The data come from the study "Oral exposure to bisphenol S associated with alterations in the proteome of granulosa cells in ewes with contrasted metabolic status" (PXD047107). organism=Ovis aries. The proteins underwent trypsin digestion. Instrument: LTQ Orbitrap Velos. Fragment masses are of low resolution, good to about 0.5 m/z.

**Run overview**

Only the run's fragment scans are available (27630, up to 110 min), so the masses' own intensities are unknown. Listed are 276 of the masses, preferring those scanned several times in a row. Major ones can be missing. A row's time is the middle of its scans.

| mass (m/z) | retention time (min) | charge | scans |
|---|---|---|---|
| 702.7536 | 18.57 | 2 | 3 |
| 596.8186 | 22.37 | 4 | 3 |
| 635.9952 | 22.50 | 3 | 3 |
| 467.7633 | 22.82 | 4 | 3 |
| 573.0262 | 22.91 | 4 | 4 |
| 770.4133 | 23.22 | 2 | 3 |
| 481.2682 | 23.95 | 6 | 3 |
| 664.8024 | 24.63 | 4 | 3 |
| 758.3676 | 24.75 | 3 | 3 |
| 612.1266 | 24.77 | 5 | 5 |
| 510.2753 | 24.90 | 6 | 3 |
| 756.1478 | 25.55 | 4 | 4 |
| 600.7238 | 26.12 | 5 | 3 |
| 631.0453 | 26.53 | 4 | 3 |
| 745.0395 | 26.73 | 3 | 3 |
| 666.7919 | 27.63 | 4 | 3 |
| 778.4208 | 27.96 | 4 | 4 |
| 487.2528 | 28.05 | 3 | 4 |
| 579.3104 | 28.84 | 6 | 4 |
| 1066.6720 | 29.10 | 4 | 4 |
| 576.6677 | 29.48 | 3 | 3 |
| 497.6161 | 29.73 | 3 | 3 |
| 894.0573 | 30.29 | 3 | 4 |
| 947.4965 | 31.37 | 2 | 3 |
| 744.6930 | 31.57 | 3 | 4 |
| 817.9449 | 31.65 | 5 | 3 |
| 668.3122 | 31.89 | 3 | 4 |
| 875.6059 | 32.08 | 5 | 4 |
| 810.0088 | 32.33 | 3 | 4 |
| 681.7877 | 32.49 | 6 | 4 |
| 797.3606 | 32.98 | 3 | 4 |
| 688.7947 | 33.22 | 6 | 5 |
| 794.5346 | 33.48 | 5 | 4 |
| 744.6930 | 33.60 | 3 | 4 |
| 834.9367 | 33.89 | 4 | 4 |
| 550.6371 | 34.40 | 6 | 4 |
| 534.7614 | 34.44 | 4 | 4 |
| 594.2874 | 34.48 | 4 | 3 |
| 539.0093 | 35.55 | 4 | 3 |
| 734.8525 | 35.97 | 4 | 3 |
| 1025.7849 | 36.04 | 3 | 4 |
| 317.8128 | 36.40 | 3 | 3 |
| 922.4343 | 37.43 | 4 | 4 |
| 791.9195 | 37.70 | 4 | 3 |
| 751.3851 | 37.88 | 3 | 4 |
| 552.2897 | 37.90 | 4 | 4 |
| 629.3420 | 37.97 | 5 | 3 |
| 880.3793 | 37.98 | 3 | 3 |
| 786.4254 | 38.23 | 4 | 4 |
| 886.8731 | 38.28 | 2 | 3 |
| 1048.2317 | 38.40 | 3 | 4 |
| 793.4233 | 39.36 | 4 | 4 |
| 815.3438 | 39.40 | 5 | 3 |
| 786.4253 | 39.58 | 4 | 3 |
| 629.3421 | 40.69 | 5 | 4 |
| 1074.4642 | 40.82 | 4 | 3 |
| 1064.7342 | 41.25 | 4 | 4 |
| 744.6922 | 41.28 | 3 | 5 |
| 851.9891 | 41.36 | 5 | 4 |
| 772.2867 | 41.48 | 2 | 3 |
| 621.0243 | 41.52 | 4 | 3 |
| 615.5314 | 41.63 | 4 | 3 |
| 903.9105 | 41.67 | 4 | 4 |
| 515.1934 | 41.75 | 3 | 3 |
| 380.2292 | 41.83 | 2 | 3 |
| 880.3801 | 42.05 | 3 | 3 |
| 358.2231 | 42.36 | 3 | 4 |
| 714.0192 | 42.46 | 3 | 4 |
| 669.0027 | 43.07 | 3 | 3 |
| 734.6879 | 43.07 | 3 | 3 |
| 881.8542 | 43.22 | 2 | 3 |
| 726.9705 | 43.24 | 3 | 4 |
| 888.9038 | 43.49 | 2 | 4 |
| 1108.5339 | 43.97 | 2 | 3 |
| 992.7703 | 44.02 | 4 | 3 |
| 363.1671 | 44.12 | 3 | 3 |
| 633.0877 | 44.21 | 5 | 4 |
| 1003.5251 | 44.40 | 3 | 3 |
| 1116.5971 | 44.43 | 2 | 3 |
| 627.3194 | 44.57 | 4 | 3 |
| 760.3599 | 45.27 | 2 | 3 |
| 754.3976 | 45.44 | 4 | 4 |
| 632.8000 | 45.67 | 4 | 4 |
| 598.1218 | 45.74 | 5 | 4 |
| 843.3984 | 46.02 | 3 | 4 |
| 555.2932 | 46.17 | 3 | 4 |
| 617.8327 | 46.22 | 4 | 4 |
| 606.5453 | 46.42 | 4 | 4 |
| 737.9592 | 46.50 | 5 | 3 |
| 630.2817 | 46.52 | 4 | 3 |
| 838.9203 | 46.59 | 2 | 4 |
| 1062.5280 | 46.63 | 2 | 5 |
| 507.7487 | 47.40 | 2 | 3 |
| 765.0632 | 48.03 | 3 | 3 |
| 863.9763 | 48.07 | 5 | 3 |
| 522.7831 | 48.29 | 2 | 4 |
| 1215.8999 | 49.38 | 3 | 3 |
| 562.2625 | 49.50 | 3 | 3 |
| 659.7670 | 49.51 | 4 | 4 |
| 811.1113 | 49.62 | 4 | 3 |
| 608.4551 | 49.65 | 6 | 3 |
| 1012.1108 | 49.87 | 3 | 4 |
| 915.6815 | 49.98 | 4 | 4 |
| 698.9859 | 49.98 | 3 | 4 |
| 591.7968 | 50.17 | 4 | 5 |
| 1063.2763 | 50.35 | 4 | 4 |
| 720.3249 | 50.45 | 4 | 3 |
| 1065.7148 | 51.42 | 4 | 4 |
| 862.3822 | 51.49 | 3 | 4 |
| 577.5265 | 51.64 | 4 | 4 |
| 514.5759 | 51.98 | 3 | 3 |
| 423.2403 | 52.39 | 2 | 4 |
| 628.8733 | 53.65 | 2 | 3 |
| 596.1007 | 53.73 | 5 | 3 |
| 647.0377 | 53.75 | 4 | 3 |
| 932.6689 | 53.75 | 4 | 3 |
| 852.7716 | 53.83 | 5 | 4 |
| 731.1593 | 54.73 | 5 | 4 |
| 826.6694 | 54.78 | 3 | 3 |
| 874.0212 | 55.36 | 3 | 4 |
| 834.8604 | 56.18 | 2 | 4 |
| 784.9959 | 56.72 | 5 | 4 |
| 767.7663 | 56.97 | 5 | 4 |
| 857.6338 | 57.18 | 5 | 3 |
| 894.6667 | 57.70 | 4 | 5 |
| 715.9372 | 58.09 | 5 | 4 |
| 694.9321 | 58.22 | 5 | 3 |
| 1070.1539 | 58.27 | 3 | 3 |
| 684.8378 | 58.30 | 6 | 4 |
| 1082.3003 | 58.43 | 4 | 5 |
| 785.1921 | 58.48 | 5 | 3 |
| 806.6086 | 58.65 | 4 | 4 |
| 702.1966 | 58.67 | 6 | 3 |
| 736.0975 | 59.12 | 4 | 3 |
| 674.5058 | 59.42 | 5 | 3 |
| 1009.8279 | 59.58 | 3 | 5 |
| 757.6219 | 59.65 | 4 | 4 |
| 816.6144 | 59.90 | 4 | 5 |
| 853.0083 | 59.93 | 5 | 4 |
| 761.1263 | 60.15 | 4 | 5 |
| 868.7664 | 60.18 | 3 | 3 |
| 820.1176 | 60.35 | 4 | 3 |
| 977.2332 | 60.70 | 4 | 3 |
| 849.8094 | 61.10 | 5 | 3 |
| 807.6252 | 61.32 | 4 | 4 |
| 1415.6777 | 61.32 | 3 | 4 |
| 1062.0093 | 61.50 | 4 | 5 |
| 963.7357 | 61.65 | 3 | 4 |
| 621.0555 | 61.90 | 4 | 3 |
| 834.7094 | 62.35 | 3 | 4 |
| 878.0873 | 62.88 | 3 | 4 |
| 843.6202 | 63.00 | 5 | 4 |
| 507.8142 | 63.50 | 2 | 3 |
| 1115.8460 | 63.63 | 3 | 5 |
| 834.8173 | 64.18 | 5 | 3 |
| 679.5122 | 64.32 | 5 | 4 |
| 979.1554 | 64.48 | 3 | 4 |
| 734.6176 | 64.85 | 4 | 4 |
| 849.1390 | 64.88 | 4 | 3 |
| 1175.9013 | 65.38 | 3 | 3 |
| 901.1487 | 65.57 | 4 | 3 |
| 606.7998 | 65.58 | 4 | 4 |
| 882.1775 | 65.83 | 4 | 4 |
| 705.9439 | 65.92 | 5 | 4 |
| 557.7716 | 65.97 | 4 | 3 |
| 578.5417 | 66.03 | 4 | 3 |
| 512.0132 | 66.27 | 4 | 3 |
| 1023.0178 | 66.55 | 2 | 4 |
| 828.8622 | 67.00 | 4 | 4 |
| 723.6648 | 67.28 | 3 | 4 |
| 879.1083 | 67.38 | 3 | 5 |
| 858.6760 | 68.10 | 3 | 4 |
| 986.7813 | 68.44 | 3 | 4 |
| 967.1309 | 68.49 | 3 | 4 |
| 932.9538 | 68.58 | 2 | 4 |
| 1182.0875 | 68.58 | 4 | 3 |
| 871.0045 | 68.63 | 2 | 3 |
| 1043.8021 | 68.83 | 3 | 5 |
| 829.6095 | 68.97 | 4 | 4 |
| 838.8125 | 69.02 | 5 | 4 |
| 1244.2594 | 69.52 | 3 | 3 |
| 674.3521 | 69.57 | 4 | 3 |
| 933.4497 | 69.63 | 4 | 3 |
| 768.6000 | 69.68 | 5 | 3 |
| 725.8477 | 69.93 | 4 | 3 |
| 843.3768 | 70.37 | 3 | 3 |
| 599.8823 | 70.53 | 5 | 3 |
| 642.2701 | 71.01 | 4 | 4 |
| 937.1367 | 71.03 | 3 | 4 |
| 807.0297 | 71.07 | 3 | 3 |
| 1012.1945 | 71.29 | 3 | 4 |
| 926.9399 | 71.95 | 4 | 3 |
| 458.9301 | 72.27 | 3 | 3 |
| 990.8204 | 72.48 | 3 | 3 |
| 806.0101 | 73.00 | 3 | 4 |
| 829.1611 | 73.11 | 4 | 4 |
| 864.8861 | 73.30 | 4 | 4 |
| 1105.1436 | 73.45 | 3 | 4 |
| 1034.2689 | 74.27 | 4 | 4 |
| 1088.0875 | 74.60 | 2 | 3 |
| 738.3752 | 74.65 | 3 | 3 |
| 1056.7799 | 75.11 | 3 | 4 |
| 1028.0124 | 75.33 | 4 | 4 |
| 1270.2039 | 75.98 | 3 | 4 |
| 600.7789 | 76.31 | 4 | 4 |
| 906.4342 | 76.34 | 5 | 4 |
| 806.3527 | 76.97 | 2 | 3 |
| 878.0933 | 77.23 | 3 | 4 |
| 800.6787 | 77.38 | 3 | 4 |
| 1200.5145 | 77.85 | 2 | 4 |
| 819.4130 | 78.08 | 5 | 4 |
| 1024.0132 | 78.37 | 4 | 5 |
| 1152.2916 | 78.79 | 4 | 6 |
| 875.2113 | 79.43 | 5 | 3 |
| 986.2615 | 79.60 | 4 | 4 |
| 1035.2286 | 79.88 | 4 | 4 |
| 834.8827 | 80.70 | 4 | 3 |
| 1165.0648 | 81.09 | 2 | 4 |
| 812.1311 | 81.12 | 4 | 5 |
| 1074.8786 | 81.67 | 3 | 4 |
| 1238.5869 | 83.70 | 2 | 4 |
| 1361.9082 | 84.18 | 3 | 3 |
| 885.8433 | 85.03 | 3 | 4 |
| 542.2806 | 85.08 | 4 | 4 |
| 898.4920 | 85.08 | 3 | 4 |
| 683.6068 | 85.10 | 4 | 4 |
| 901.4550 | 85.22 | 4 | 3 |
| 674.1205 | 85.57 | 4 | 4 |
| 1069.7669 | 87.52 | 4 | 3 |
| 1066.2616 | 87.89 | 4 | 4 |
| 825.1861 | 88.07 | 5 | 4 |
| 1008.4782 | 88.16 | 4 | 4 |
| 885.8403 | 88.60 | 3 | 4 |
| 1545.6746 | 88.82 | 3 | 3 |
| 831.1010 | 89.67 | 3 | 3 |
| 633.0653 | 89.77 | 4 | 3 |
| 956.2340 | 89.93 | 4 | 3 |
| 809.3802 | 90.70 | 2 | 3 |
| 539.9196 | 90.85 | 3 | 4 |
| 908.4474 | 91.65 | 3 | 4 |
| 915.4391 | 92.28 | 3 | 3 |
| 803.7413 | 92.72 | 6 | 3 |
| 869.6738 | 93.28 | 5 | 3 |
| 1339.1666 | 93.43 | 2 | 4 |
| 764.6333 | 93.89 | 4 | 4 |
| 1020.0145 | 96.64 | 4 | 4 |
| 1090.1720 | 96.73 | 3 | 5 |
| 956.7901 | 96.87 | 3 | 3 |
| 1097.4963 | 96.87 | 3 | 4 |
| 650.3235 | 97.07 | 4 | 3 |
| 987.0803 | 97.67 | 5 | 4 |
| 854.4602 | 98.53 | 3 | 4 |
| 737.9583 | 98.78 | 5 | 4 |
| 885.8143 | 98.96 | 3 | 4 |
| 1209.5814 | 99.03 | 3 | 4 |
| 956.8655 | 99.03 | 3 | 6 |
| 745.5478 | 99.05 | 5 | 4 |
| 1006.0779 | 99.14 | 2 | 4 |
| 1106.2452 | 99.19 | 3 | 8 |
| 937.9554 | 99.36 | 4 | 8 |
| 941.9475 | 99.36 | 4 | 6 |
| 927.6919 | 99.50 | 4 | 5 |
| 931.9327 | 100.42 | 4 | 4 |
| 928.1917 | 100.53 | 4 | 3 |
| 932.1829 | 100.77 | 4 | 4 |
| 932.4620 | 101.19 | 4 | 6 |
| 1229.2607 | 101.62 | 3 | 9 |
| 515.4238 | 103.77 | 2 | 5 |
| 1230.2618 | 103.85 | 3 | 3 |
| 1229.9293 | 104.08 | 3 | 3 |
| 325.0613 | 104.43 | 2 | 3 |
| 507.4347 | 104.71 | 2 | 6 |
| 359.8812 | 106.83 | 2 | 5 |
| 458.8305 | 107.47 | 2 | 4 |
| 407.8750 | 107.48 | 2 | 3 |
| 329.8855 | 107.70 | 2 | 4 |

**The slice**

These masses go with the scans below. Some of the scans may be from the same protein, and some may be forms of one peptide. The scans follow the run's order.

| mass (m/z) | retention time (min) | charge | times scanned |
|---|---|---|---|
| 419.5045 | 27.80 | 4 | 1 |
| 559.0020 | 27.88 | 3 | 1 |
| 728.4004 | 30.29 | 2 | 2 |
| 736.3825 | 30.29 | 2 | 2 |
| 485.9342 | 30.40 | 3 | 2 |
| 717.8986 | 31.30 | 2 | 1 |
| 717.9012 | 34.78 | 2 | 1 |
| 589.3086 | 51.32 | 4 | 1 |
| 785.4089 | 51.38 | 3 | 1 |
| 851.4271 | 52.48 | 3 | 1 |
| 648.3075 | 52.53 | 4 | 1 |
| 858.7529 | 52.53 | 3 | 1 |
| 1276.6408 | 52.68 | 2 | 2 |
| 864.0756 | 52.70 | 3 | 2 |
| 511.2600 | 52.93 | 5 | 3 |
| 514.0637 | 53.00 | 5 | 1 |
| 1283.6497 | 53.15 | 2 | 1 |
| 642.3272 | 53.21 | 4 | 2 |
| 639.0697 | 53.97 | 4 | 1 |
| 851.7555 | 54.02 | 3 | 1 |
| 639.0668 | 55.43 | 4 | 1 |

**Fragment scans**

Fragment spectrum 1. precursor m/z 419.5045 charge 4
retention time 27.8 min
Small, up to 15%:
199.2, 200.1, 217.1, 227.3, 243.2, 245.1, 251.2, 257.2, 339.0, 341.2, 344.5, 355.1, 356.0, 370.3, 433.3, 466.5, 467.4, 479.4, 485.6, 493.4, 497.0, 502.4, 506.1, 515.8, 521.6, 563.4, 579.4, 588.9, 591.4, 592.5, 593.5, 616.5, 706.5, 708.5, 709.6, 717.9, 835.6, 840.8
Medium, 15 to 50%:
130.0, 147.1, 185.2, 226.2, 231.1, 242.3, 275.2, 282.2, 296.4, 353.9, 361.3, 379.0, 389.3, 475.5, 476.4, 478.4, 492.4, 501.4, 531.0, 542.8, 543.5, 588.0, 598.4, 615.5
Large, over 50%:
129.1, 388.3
First choice: LKHLVDEPQNLIKK, almost certain
Protein: Albumin (ALB, P14639)
Fragment annotation:
y3: 388.3
y1-H2O: 129.1
y5: 615.5
b2: 242.3
b10 2+: 588.0
y9 2+: 542.8
y3 isotope: 389.3
y4: 501.4
b9 2+: 531.0
b5 2+: 296.4
b6 2+: 353.9
b4: 492.4
y2: 275.2
y5-NH3: 598.4
y1: 147.1
b3-H2O: 361.3
y5 isotope: 616.5
y3-H2O: 370.3
y10 2+: 592.5
b7: 835.6
y2-H2O: 257.2
y4 2+: 251.2
y4 isotope: 502.4
a5: 563.4
b5: 591.4
b6: 706.5
b4 isotope: 493.4
y12 2+: 717.9
y12-H2O 2+: 708.5

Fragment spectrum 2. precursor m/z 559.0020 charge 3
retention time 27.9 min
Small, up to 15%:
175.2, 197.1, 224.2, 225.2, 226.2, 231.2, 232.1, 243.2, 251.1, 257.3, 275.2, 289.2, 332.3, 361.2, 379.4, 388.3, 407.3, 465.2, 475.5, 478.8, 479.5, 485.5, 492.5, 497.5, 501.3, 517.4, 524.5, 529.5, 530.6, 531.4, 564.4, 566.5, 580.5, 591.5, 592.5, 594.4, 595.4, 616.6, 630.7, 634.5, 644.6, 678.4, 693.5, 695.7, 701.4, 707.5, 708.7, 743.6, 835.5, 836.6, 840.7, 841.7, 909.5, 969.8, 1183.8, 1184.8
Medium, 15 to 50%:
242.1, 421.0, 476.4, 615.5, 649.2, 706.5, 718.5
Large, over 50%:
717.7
Same neutral mass as scan 1, at another charge and at about the same time. Recurring here: that scan's b7, y2, y3, y4, y4 2+, y5, y10 2+ and y12 2+.
First choice: LKHLVDEPQNLIKK, almost certain
Protein: Albumin (ALB, P14639)
Fragment annotation:
y12 2+: 717.7
y7 2+: 421.0
b2: 242.1
y11 2+: 649.2
y8-H2O 2+: 476.4
y5: 615.5
b6: 706.5
y4 2+: 251.1
y7: 840.7
y10 2+: 592.5
b7: 835.5
y12 3+: 478.8
y12-H2O 2+: 708.7
y8 2+: 485.5
y2: 275.2
y4: 501.3
b6 isotope: 707.5
b5: 591.5
b11 2+: 644.6
b3-H2O: 361.2
b4: 492.5
y10: 1183.8
b7 isotope: 836.6
y7 isotope: 841.7
y2-H2O: 257.3
b2-H2O: 224.2
b3: 379.4
y3: 388.3
y6: 743.6
y8: 969.8
y5 isotope: 616.6
y10 isotope: 1184.8

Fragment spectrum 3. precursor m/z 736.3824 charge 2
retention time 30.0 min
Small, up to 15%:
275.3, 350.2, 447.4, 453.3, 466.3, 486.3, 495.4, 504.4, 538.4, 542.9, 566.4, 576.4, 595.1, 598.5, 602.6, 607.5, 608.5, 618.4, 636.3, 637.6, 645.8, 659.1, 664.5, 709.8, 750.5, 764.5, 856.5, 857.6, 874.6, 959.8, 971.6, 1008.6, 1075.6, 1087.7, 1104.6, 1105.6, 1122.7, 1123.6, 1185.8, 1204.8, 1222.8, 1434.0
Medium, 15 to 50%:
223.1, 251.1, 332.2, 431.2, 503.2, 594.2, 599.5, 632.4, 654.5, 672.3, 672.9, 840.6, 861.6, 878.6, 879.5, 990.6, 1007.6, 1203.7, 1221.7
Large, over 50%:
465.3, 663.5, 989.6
Relative to scan 2, this peptide measures about 203.23 Da lighter. The peaks in common include that scan's y2 and y7. Shifted by that mass, divided by the ion's charge: scan 2's b7 to 632.4 (b5 here), b11 2+ to 542.9 (b9 2+ here).
First choice: HLVDEPQNLIKK with a calcium ion in place of two protons (+37.947 Da); the site is not settled, highly likely
Protein: Albumin (ALB, P14639)
Fragment annotation:
b4: 465.3
b11 2+: 663.5
b2: 251.1
y8: 1007.6
b3-H2O: 332.2
y10: 1221.7
a2: 223.1
y10-H2O: 1203.7
b10 2+: 599.5
y7: 840.6
b5: 632.4
b4 isotope: 466.3
y9: 1122.7
y8-H2O 2+: 495.4
y9-H2O: 1104.6
y8 isotope: 1008.6
b3: 350.2
y10-H2O isotope: 1204.8
y10 isotope: 1222.8
y11-H2O 2+: 659.1
b8 2+: 486.3
b4-H2O: 447.4
y9-H2O isotope: 1105.6
b8: 971.6
y10-H2O 2+: 602.6
y9 isotope: 1123.6
b9 2+: 542.9
y2: 275.3
y5-NH3: 598.5

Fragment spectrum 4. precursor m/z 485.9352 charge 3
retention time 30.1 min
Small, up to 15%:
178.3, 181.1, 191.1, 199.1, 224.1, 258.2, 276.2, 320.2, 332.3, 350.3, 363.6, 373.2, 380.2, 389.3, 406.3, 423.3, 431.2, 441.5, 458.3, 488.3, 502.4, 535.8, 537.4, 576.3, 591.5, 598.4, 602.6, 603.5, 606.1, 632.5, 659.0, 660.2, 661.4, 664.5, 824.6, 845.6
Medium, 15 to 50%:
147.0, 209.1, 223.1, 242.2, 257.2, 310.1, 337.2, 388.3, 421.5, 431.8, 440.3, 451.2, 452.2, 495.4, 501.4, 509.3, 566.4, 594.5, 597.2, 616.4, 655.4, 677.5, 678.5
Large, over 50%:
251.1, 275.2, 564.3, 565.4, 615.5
Compared with scan 3, the neutral mass is about 15.97 Da lighter. The peaks in common include that scan's b2, b3 and y2. Moved by the same mass, divided by the ion's charge: that scan's b10 2+ to 591.5, b11 2+ to 655.4.
First choice: HLVDEPQNLIKK with a sodium ion in place of a proton (+21.982 Da); the site is not settled, highly likely
Protein: Albumin (ALB, P14639)
Fragment annotation:
b2: 251.1
y2: 275.2
y5: 615.5
y10-H2O 2+: 594.5
y3: 388.3
y1: 147.0
y11 3+: 440.3
a2: 223.1
y4: 501.4
y2-H2O: 257.2
b11 2+: 655.4
y3 isotope: 389.3
b3-H2O: 332.3
b3: 350.3
y5-NH3: 598.4
b10 2+: 591.5
y4 isotope: 502.4

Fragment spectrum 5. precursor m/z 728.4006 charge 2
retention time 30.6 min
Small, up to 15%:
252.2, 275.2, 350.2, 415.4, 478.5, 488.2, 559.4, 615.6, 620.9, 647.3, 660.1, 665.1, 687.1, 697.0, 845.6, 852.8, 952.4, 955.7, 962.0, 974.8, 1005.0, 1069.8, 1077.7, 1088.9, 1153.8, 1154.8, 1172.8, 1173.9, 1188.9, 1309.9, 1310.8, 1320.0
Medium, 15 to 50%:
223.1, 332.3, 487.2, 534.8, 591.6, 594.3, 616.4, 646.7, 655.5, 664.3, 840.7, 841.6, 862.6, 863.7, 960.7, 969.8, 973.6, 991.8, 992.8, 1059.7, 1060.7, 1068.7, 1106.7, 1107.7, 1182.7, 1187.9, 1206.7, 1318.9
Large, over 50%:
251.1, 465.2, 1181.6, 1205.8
The same neutral mass as scan 4, at another charge and at about the same time. A modification may sit on another residue here, which would move the fragments between the two sites. The peaks in common include scan 4's b2, b3, b10 2+, b11 2+, y2 and y5.
First choice: HLVDEPQNLIKK, carrying a sodium ion in place of a proton (+21.982 Da) at an undetermined site, highly likely
Protein: Albumin (ALB, P14639)
Fragment annotation:
b2: 251.1
y10: 1205.8
b10: 1181.6
b4: 465.2
y8: 991.8
y9: 1106.7
a2: 223.1
b3-H2O: 332.3
y10 isotope: 1206.7
b11 2+: 655.5
b10 isotope: 1182.7
y11: 1318.9
b9: 1068.7
y9 isotope: 1107.7
y7: 840.7
b5: 616.4
b10 2+: 591.6
b3: 350.2
y5: 615.6
y2: 275.2
y11 2+: 660.1
b8: 955.7
b9 isotope: 1069.8
y11 isotope: 1320.0
b11: 1309.9
b8 2+: 478.5

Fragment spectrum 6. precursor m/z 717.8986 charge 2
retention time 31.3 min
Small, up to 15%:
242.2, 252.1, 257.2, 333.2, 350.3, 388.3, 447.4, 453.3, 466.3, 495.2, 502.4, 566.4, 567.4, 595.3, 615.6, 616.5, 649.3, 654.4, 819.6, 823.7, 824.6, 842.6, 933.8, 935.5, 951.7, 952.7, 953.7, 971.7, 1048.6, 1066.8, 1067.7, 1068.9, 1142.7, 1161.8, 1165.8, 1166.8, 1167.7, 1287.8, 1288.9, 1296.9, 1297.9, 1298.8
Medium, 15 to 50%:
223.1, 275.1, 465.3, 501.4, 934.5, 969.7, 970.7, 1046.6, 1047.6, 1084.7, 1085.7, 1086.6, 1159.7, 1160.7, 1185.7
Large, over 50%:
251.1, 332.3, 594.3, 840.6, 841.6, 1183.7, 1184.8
Against scan 4, this peptide measures about 21.00 Da lighter. The peaks in common include scan 4's b2, b3, y2, y3 and y4.
First choice: HLVDEPQN(+0.98)LIKK, highly likely
Protein: Albumin (ALB, P14639)
Fragment annotation:
y10: 1184.8
b2: 251.1
b5: 594.3
b3-H2O: 332.3
y7: 841.6
b4: 465.3
b10: 1160.7
y9: 1085.7
a2: 223.1
b8: 934.5
y10 isotope: 1185.7
y4: 501.4
b9: 1047.6
y2: 275.1
y9 isotope: 1086.6
b5 isotope: 595.3
y7 isotope: 842.6
y5: 616.5
b3: 350.3
y11: 1297.9
b7: 819.6
y8-H2O: 952.7
a5: 566.4
b11: 1288.9
b8 isotope: 935.5
b10 isotope: 1161.8
y2-H2O: 257.2
b4 isotope: 466.3
y10-H2O: 1166.8
y3: 388.3
b9 isotope: 1048.6
b4-H2O: 447.4
y9-H2O: 1067.7
b10-H2O: 1142.7
y11 isotope: 1298.8
y4 isotope: 502.4

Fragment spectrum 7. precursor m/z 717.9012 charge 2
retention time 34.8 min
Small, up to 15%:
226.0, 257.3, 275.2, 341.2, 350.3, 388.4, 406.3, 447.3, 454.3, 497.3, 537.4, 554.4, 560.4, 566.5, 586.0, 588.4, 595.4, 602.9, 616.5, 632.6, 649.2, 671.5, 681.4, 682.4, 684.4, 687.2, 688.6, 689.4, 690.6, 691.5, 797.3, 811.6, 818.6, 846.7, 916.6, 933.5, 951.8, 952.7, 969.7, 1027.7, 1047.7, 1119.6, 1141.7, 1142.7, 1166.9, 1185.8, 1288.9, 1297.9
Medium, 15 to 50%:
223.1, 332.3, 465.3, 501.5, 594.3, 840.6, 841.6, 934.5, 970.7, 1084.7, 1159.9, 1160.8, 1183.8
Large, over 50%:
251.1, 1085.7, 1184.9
Same precursor as scan 6, but 3 min later. Recurring here: that scan's y2, y3, y4, y5, y7, y9, y10 and y11.
First choice: HLVDEPQN(+0.98)LIKK, almost certain
Protein: Albumin (ALB, P14639)
Fragment annotation:
y10: 1184.9
b2: 251.1
y9: 1085.7
b5: 594.3
b10: 1160.8
y7: 841.6
b3-H2O: 332.3
b8: 934.5
a2: 223.1
b4: 465.3
y8: 970.7
y4: 501.5
y11: 1297.9
b3: 350.3
b11: 1288.9
b9: 1047.7
y8-H2O: 952.7
y10-H2O: 1166.9
y2: 275.2
y3: 388.4
y2-H2O: 257.3
a5: 566.5
b10-H2O: 1142.7
b5 isotope: 595.4
y10 isotope: 1185.8
b8-H2O: 916.6
b4-H2O: 447.3
y5: 616.5

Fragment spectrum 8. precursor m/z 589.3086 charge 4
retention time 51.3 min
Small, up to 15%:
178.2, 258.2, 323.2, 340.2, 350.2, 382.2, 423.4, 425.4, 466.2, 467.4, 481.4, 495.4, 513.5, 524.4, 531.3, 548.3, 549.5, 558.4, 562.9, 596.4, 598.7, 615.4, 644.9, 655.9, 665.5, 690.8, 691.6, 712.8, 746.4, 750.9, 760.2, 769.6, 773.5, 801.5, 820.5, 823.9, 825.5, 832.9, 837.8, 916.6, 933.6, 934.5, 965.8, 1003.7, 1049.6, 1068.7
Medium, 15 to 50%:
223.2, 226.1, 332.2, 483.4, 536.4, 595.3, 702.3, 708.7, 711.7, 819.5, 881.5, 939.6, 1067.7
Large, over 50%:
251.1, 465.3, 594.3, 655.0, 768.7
Against scan 3, the neutral mass is about 882.46 Da heavier. Recurring here: that scan's b2, b3 and b4.
First choice: HLVDEPQNLIKKNC(+57.02)ELFEK, almost certain
Protein: Albumin (ALB, P14639)
Fragment annotation:
b5: 594.3
y12 2+: 768.7
b2: 251.1
y10 2+: 655.0
b4: 465.3
y11 2+: 711.7
b5 isotope: 595.3
b7: 819.5
y7: 939.6
b3-H2O: 332.2
a2: 223.2
y4: 536.4
y8: 1067.7
b12 2+: 708.7
b4 isotope: 466.2
b7 isotope: 820.5
y3: 423.4
b3: 350.2
b8: 933.6
y6: 825.5
b7-H2O: 801.5
y5: 665.5
b8-NH3: 916.6
b8 isotope: 934.5
b6: 691.6
y9 2+: 598.7
y2-H2O: 258.2
y8-H2O: 1049.6
y13 2+: 832.9
y8 isotope: 1068.7

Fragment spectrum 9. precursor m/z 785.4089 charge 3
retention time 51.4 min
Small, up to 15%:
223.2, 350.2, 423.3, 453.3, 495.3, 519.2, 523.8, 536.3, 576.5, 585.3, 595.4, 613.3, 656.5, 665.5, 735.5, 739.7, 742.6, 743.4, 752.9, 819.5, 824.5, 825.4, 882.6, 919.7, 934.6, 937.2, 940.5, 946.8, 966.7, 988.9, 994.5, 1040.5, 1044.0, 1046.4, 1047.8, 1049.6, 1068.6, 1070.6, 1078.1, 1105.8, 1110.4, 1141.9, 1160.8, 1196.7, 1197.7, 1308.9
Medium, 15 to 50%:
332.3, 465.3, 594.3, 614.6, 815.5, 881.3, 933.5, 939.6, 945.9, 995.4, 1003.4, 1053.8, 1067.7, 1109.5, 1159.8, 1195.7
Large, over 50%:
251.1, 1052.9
Same neutral mass as scan 8, in a different charge state and at about the same time. The peaks in common include scan 8's b7, b8, y3, y4, y5, y6, y7 and y8.
First choice: HLVDEPQNLIKKNC(+57.02)ELFEK, almost certain
Protein: Albumin (ALB, P14639)
Fragment annotation:
y17 2+: 1052.9
b2: 251.1
y18 2+: 1109.5
y16 2+: 1003.4
y8: 1067.7
y9: 1195.7
b5: 594.3
y7: 939.6
y15 2+: 945.9
y14 2+: 881.3
b3-H2O: 332.3
b10: 1159.8
b8: 933.5
b4: 465.3
y9 isotope: 1196.7
y7 isotope: 940.5
b17 2+: 1040.5
b7: 819.5
y10: 1308.9
a2: 223.2
b10 isotope: 1160.8
b3: 350.2
b8 isotope: 934.6
y8 isotope: 1068.6
y4: 536.3
y6: 825.4
b5-H2O: 576.5
b5 isotope: 595.4
y3: 423.3
y8-H2O: 1049.6
b9 2+: 523.8
b16 2+: 966.7
y5: 665.5

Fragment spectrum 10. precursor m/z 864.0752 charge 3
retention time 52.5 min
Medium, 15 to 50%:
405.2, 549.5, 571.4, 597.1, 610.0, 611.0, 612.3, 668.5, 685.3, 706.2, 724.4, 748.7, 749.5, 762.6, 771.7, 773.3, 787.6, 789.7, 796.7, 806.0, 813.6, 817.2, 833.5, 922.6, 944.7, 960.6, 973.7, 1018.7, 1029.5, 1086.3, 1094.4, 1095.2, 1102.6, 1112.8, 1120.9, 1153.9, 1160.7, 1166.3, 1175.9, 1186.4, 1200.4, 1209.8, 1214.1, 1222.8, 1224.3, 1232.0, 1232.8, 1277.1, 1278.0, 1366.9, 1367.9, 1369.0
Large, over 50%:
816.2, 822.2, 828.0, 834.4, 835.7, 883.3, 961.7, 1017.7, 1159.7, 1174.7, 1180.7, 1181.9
First choice: not identified

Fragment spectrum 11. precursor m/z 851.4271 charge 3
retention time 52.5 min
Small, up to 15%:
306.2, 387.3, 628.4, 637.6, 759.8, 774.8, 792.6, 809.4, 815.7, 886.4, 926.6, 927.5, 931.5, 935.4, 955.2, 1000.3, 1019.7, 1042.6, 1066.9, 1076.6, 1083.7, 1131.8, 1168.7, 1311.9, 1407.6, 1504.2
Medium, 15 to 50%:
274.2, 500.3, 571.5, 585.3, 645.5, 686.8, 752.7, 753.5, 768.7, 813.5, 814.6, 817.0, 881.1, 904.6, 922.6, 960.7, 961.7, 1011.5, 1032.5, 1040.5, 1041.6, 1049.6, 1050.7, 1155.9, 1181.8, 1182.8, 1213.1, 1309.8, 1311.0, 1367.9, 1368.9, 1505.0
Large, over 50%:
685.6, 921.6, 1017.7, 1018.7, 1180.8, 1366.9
First choice: KNC(+57.02)ELFEKHGEYGFQNALIVR, almost certain
Protein: Albumin (ALB, P14639)
Fragment annotation:
y9: 1017.7
y12: 1366.9
y10: 1180.8
y9 isotope: 1018.7
b7: 921.6
y6: 685.6
y7: 813.5
y12 isotope: 1367.9
y10 isotope: 1181.8
b8: 1049.6
y13 2+: 752.7
y5: 571.5
y7 isotope: 814.6
b8 isotope: 1050.7
y19 2+: 1155.9
y15 2+: 881.1
b7 isotope: 922.6
b7-NH3: 904.6
y8: 960.7
b12 2+: 768.7
b8-NH3: 1032.5
y11: 1309.8
y2: 274.2
b5: 645.5
b5-NH3: 628.4
y3: 387.3
b6: 792.6
b9-H2O: 1168.7
b18 2+: 1083.7

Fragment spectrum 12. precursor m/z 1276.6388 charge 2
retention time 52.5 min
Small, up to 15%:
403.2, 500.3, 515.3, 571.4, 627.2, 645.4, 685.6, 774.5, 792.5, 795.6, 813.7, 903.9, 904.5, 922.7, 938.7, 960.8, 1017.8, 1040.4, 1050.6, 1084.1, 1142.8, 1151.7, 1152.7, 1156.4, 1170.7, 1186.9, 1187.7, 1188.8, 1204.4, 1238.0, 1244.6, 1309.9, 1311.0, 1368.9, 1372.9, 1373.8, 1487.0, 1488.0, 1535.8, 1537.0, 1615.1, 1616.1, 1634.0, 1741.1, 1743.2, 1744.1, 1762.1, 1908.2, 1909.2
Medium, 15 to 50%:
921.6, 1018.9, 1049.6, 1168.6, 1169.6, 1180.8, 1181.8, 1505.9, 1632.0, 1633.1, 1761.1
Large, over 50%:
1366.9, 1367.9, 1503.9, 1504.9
Same neutral mass as scan 11, at another charge and at about the same time. The peaks in common include that scan's y5, y6, y7, y8, y9, y10, y11 and y12.
First choice: KNC(+57.02)ELFEKHGEYGFQNALIVR, almost certain
Protein: Albumin (ALB, P14639)
Fragment annotation:
y13: 1503.9
y12: 1366.9
y13 isotope: 1504.9
y12 isotope: 1367.9
y14: 1632.0
b9-H2O: 1168.6
y14 isotope: 1633.1
y10: 1180.8
b8: 1049.6
b7: 921.6
b9-H2O isotope: 1169.6
y15: 1761.1
y10 isotope: 1181.8
y9: 1017.8
y16 isotope: 1909.2
b11 isotope: 1373.8
b11: 1372.9
y15 isotope: 1762.1
b8 isotope: 1050.6
y16: 1908.2
y8: 960.8
b7 isotope: 922.7
y6: 685.6
y13-NH3: 1487.0
b3: 403.2
b12: 1535.8
b5: 645.4
y5: 571.4
y15-NH3: 1744.1
y7: 813.7
b4-NH3: 515.3
y11: 1309.9
b9: 1186.9
y7-H2O: 795.6
b6: 792.5
y14-NH3 isotope: 1616.1
b7-NH3: 904.5
y14-NH3: 1615.1
b6-H2O: 774.5
y13-NH3 isotope: 1488.0
y11 isotope: 1311.0
y15-H2O: 1743.2

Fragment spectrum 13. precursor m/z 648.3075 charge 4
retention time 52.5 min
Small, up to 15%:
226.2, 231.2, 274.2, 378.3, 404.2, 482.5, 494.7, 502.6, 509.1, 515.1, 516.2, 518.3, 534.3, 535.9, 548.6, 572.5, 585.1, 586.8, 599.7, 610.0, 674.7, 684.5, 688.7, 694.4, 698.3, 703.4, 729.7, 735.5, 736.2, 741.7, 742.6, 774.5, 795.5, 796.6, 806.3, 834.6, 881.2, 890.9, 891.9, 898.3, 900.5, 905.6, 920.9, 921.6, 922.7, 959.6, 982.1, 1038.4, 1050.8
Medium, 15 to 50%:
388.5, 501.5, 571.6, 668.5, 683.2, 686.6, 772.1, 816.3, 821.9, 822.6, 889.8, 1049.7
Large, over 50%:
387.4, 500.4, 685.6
First choice: no confident match

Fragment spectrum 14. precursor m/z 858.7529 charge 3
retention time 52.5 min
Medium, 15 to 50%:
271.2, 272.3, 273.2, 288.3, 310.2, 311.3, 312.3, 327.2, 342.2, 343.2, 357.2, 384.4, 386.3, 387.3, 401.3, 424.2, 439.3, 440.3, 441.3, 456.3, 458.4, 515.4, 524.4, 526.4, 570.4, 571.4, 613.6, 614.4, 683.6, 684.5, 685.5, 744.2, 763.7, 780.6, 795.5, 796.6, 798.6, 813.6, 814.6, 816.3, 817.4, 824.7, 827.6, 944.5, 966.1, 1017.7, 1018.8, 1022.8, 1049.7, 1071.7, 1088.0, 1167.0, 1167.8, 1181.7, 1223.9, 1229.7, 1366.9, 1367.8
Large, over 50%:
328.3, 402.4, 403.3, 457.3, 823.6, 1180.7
Against scan 12, this peptide measures about 21.97 Da heavier. Recurring here: that scan's y6, y7, y9, y10 and y12. Shifted by that mass: that scan's b6 to 814.6, b8 to 1071.7.
First choice: KNC(+57.02)ELFEKHGEYGFQNALIVR and a sodium ion in place of a proton (+21.982 Da), position not fixed by the fragments, highly likely
Protein: Albumin (ALB, P14639)
Fragment annotation:
y10: 1180.7
b6: 814.6
y6: 685.5
y20 2+: 1223.9
b3-NH3: 386.3
y7: 813.6
y20 3+ or y14 2+: 816.3
y9: 1017.7
y12: 1366.9
y7-NH3: 796.6
y12 isotope: 1367.8
y10 isotope: 1181.7
b8: 1071.7
y19 2+: 1167.0
a4: 526.4

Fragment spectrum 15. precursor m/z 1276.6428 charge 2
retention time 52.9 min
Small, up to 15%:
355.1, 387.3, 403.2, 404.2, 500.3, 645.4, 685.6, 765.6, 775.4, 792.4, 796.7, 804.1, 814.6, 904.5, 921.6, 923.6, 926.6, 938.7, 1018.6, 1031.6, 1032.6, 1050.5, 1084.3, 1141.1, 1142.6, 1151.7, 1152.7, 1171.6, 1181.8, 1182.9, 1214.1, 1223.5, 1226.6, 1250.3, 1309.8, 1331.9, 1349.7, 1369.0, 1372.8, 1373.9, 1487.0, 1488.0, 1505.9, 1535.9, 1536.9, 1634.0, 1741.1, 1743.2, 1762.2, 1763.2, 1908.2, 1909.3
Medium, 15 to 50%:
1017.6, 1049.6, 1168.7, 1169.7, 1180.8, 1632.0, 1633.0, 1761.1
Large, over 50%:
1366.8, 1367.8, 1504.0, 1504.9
The same precursor as scan 12 and at about the same time. Shared peaks include scan 12's y9, y10, y11, y12, y13, y14, y15 and y16.
First choice: KNC(+57.02)ELFEKHGEYGFQNALIVR, almost certain
Protein: Albumin (ALB, P14639)
Fragment annotation:
y13: 1504.0
y12: 1366.8
y12 isotope: 1367.8
y13 isotope: 1504.9
b9-H2O: 1168.7
y14: 1632.0
y10: 1180.8
y14 isotope: 1633.0
b8: 1049.6
y15: 1761.1
y9: 1017.6
b7: 921.6
y15 isotope: 1762.2
b11: 1372.8
b11 isotope: 1373.9
y16: 1908.2
y3: 387.3
y10 isotope: 1181.8
y9 isotope: 1018.6
b8 isotope: 1050.5
y16 isotope: 1909.3
b6: 792.4
y6: 685.6
b7-NH3: 904.5
b12: 1535.9
y11: 1309.8
y13-NH3: 1487.0
b5: 645.4
b8-H2O: 1031.6
b3: 403.2
y13-NH3 isotope: 1488.0
b6-NH3: 775.4

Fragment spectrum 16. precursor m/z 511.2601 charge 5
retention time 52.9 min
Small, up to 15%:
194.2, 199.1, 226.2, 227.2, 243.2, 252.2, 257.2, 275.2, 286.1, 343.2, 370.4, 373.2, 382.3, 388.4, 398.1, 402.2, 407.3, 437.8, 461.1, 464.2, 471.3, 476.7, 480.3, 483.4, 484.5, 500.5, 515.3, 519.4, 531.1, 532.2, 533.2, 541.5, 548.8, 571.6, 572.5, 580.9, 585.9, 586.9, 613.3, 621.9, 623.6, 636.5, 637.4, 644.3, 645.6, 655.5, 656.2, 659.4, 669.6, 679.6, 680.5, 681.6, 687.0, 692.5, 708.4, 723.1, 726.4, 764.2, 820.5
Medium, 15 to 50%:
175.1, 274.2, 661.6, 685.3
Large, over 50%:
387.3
First choice: KNC(+57.02)ELFEKHGEYGFQNALIVR, almost certain
Protein: Albumin (ALB, P14639)
Fragment annotation:
y3: 387.3
b16 3+: 661.6
b17 3+ or y6: 685.3
y2: 274.2
y1: 175.1
b15 3+: 623.6
y2-NH3: 257.2
y3 isotope: 388.4
y4-NH3: 483.4
b2: 243.2

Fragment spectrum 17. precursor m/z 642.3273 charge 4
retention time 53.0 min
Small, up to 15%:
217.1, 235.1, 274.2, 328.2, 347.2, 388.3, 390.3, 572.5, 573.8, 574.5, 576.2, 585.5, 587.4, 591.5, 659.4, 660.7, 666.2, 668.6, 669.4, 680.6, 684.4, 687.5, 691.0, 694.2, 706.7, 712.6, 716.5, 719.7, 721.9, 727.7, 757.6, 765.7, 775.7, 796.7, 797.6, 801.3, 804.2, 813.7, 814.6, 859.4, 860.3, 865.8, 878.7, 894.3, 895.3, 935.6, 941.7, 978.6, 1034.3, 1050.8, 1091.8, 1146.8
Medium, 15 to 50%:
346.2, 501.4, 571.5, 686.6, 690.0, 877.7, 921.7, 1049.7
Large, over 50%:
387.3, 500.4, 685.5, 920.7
First choice: KNC(+57.02)E(+14.02)LFEKHGEYGFQNALIVR, less likely or K(+14.02)NC(+57.02)ELFEKHGEYGFQNALIVR, less likely or KNC(+57.02)ELFEKHGE(+14.02)YGFQNALIVR, less likely or KNC(+57.02)ELFE(+14.02)KHGEYGFQNALIVR, less likely
Too few site-determining ions to place the modification firmly.
Protein: Albumin (ALB, P14639), if the peptide is right
Fragment annotation under the best match:
y4: 500.4
y6: 685.5
y3: 387.3
y5: 571.5
b17 3+: 690.0
y6 isotope: 686.6
y4 isotope: 501.4
b14 2+: 877.7
y7 or y20 3+: 813.7
b16 3+: 666.2
y2: 274.2
y5 isotope: 572.5
b13 2+: 804.2
b5: 659.4
b18 3+: 727.7
b15 2+: 941.7
y3 isotope: 388.3
b7: 935.6

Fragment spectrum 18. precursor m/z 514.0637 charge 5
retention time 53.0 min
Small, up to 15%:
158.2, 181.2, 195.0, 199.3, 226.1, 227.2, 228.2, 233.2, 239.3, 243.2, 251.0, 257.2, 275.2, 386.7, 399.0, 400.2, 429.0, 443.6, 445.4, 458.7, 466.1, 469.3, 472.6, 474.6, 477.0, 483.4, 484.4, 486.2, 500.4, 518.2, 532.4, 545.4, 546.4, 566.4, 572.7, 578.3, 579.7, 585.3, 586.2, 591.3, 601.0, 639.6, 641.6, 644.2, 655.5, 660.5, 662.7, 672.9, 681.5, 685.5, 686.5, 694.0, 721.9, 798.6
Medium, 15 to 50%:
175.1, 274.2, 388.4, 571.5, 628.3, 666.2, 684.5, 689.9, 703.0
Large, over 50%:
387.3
Compared with scan 16, the neutral mass is about 14.02 Da heavier. Recurring here: that scan's b2, y1, y2 and y3. Moved by the same mass, divided by the ion's charge: scan 16's b15 3+ to 628.3, b16 3+ to 666.2.
First choice: KNC(+71.04)ELFEKHGEYGFQNALIVR, more likely than not
Protein: Albumin (ALB, P14639), if the peptide is right
Fragment annotation:
y3: 387.3
y2: 274.2
b16 3+: 666.2
b17 3+: 689.9
y1: 175.1
b15 3+: 628.3
y3 isotope: 388.4
y5: 571.5
b2-NH3: 226.1
y2-NH3: 257.2
b11 2+: 694.0
y4-NH3: 483.4
b4: 546.4
b3-NH3: 400.2
y11 2+: 655.5
y4: 500.4
b2: 243.2
y5 isotope: 572.7

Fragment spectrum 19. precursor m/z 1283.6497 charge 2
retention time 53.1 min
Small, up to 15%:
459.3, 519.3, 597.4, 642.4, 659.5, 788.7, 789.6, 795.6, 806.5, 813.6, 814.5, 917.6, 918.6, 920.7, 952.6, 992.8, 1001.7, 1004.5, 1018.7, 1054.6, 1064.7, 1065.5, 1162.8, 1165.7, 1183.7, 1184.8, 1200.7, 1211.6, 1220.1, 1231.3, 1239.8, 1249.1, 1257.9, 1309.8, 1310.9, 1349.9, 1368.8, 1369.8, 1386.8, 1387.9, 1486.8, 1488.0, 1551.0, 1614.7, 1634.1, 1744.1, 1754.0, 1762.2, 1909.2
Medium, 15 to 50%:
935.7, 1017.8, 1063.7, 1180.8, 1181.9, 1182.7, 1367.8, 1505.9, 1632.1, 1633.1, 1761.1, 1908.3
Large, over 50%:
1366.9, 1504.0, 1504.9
First choice: KNC(+57.02)E(+14.02)LFEKHGEYGFQNALIVR, less likely or K(+14.02)NC(+57.02)ELFEKHGEYGFQNALIVR, less likely
Too few site-determining ions to place the modification firmly.
Protein: Albumin (ALB, P14639), if the peptide is right
Fragment annotation under the best match:
y13: 1504.0
y13 isotope: 1504.9
y12: 1366.9
y12 isotope: 1367.8
b9-H2O: 1182.7
y14: 1632.1
y10: 1180.8
y14 isotope: 1633.1
y9: 1017.8
b7: 935.7
b8: 1063.7
y15: 1761.1
y10 isotope: 1181.9
y16: 1908.3
b11: 1386.8
y15 isotope: 1762.2
b8 isotope: 1064.7
y7: 813.6
b11 isotope: 1387.9
b10-H2O: 1239.8
b5: 659.5
b5-NH3: 642.4
y11: 1309.8
y16 isotope: 1909.2
b14: 1754.0
y9 isotope: 1018.7
b6-H2O: 788.7
y7 isotope: 814.5
b6: 806.5
b7-H2O: 917.6
y12-NH3: 1349.9
b9: 1200.7
y11 isotope: 1310.9
y13-NH3: 1486.8
y15-NH3: 1744.1

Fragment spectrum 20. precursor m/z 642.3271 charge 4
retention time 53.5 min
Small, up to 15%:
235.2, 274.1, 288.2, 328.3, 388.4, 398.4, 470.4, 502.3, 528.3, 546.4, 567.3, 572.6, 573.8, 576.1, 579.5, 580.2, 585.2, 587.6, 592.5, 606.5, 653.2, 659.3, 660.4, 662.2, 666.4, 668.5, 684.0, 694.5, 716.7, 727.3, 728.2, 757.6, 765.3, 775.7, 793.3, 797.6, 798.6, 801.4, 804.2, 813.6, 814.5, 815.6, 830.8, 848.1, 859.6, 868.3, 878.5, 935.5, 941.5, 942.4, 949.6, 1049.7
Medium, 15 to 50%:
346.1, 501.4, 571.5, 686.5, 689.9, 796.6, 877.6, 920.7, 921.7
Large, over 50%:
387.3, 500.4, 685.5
First choice: not identified

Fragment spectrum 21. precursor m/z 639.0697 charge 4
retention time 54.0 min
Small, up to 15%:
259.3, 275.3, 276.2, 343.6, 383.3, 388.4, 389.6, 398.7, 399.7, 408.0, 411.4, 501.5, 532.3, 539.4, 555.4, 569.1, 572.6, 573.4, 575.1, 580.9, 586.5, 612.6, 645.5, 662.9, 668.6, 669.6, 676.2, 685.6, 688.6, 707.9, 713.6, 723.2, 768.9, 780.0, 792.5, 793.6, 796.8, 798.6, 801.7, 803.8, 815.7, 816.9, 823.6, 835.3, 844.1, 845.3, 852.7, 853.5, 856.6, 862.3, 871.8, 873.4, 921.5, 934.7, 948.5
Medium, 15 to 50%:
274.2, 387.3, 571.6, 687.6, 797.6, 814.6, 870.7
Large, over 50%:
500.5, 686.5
First choice: KNC(+57.02)ELFEKHGEYGFQN(+0.98)ALIVR, about even or KNC(+57.02)ELFEKHGEYGFQ(+0.98)NALIVR, less likely
Too few site-determining ions to place the modification firmly.
Protein: Albumin (ALB, P14639)
Fragment annotation under the best match:
y6: 686.5
y4: 500.5
y3: 387.3
y6 isotope: 687.6
y5: 571.6
b14 2+: 870.7
y7: 814.6
y2: 274.2
y4 isotope: 501.5
b17 3+: 685.6
b5: 645.5
b15 2+: 934.7
y7 isotope: 815.7
y3 isotope: 388.4
b7: 921.5
b6: 792.5
y5 isotope: 572.6
b6 isotope: 793.6
b4: 532.3

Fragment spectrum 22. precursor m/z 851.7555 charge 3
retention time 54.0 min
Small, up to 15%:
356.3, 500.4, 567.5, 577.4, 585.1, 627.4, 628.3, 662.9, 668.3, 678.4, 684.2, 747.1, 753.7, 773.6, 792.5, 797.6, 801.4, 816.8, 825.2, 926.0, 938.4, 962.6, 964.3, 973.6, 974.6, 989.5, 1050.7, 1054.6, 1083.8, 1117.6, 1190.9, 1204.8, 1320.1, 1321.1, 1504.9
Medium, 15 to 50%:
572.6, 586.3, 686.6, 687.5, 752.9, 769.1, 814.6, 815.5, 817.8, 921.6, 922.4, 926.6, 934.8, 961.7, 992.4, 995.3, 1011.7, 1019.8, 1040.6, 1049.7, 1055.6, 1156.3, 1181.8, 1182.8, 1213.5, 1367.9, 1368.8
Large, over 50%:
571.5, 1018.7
Compared with scan 15, the neutral mass is about 0.97 Da heavier. Shared peaks include scan 15's b6, b7 and b8.
First choice: KNC(+57.02)ELFEKHGEYGFQN(+0.98)ALIVR, highly likely
Protein: Albumin (ALB, P14639)
Fragment annotation:
y5: 571.5
y9: 1018.7
y12: 1367.9
y6: 686.6
y7: 814.6
b8: 1049.7
y9 isotope: 1019.8
y10: 1181.8
b16 2+: 992.4
y5 isotope: 572.6
b7: 921.6
y8: 961.7
b15 2+: 934.8
y7 isotope: 815.5
y17 2+: 1011.7
y10 isotope: 1182.8
y12 isotope: 1368.8
y19 2+: 1156.3
y20 2+: 1213.5
y13 2+: 752.9
b8 isotope: 1050.7
y4: 500.4
b6: 792.5
y8 isotope: 962.6
b5-H2O: 627.4
y13: 1504.9

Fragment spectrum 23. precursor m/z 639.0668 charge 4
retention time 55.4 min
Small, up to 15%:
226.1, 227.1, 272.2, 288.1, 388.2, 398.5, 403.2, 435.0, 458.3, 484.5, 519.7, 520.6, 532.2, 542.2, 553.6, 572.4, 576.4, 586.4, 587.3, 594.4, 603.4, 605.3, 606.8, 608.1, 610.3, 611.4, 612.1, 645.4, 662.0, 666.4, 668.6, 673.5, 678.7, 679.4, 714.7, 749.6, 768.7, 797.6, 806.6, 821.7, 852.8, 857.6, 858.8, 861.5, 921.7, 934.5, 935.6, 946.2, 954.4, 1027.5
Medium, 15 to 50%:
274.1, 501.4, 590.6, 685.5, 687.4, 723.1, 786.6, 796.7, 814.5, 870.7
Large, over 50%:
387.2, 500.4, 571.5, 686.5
First choice: KNC(+57.02)ELFEKHGEYGFQN(+0.98)ALIVR, about even or KN(+0.98)C(+57.02)ELFEKHGEYGFQNALIVR, less likely or KNC(+57.02)ELFEKHGEYGFQ(+0.98)NALIVR, less likely
Too few site-determining ions to place the modification firmly.
Protein: Albumin (ALB, P14639), if the peptide is right
Fragment annotation under the best match:
y4: 500.4
y6: 686.5
y3: 387.2
y5: 571.5
b17 3+: 685.5
b14 2+: 870.7
y7: 814.5
y6 isotope: 687.4
y2: 274.1
y4 isotope: 501.4
b16 3+: 662.0
b12 2+: 768.7
b4: 532.2
b15 2+: 934.5
b14-H2O 2+: 861.5
y5 isotope: 572.4
b7: 921.7
b17 2+: 1027.5
y3 isotope: 388.2
b2-NH3: 226.1
b5: 645.4
b3: 403.2

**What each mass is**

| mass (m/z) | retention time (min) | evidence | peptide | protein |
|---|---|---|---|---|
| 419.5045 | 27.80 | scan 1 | LKHLVDEPQNLIKK | ALB |
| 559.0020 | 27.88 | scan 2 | LKHLVDEPQNLIKK | ALB |
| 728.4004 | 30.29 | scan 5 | HLVDEPQNLIKK with a sodium ion in place of a proton (+21.982 Da) (unlocalised) | ALB |
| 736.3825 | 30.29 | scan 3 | HLVDEPQNLIKK, carrying a calcium ion in place of two protons (+37.947 Da) at an undetermined site | ALB |
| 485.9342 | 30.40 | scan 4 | HLVDEPQNLIKK + a sodium ion in place of a proton (+21.982 Da) (site open) | ALB |
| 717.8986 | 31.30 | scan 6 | HLVDEPQN(+0.98)LIKK | ALB |
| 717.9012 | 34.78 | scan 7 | HLVDEPQN(+0.98)LIKK | ALB |
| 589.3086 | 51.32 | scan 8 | HLVDEPQNLIKKNC(+57.02)ELFEK | ALB |
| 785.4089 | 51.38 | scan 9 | HLVDEPQNLIKKNC(+57.02)ELFEK | ALB |
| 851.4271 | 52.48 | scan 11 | KNC(+57.02)ELFEKHGEYGFQNALIVR | ALB |
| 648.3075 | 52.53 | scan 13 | no label | - |
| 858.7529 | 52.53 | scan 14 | KNC(+57.02)ELFEKHGEYGFQNALIVR with a sodium ion in place of a proton (+21.982 Da); the site is not settled | ALB |
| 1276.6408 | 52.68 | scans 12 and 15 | KNC(+57.02)ELFEKHGEYGFQNALIVR | ALB |
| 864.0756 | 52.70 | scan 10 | no label | - |
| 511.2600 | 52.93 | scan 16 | KNC(+57.02)ELFEKHGEYGFQNALIVR | ALB |
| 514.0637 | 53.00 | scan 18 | KNC(+71.04)ELFEKHGEYGFQNALIVR (uncertain) | ALB, if the peptide is right |
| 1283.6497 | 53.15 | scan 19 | KNC(+57.02)E(+14.02)LFEKHGEYGFQNALIVR (only a guess) | ALB, if the peptide is right |
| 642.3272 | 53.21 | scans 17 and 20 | KNC(+57.02)E(+14.02)LFEKHGEYGFQNALIVR (only a guess) | ALB, if the peptide is right |
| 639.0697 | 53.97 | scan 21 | KNC(+57.02)ELFEKHGEYGFQN(+0.98)ALIVR (site uncertain) | ALB |
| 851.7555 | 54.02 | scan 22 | KNC(+57.02)ELFEKHGEYGFQN(+0.98)ALIVR | ALB |
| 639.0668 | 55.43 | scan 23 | KNC(+57.02)ELFEKHGEYGFQN(+0.98)ALIVR (only a guess) | ALB, if the peptide is right |

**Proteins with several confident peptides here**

- Scans 1, 2, 3, 4, 5, 6, 7, 8, 9, 11, 12, 14, 15, 16, 21 and 22: 4 peptides of Albumin (ALB, P14639). These scans cover residues 400-433 of its 607 residues. Scans 17, 18, 19 and 23 may belong here too.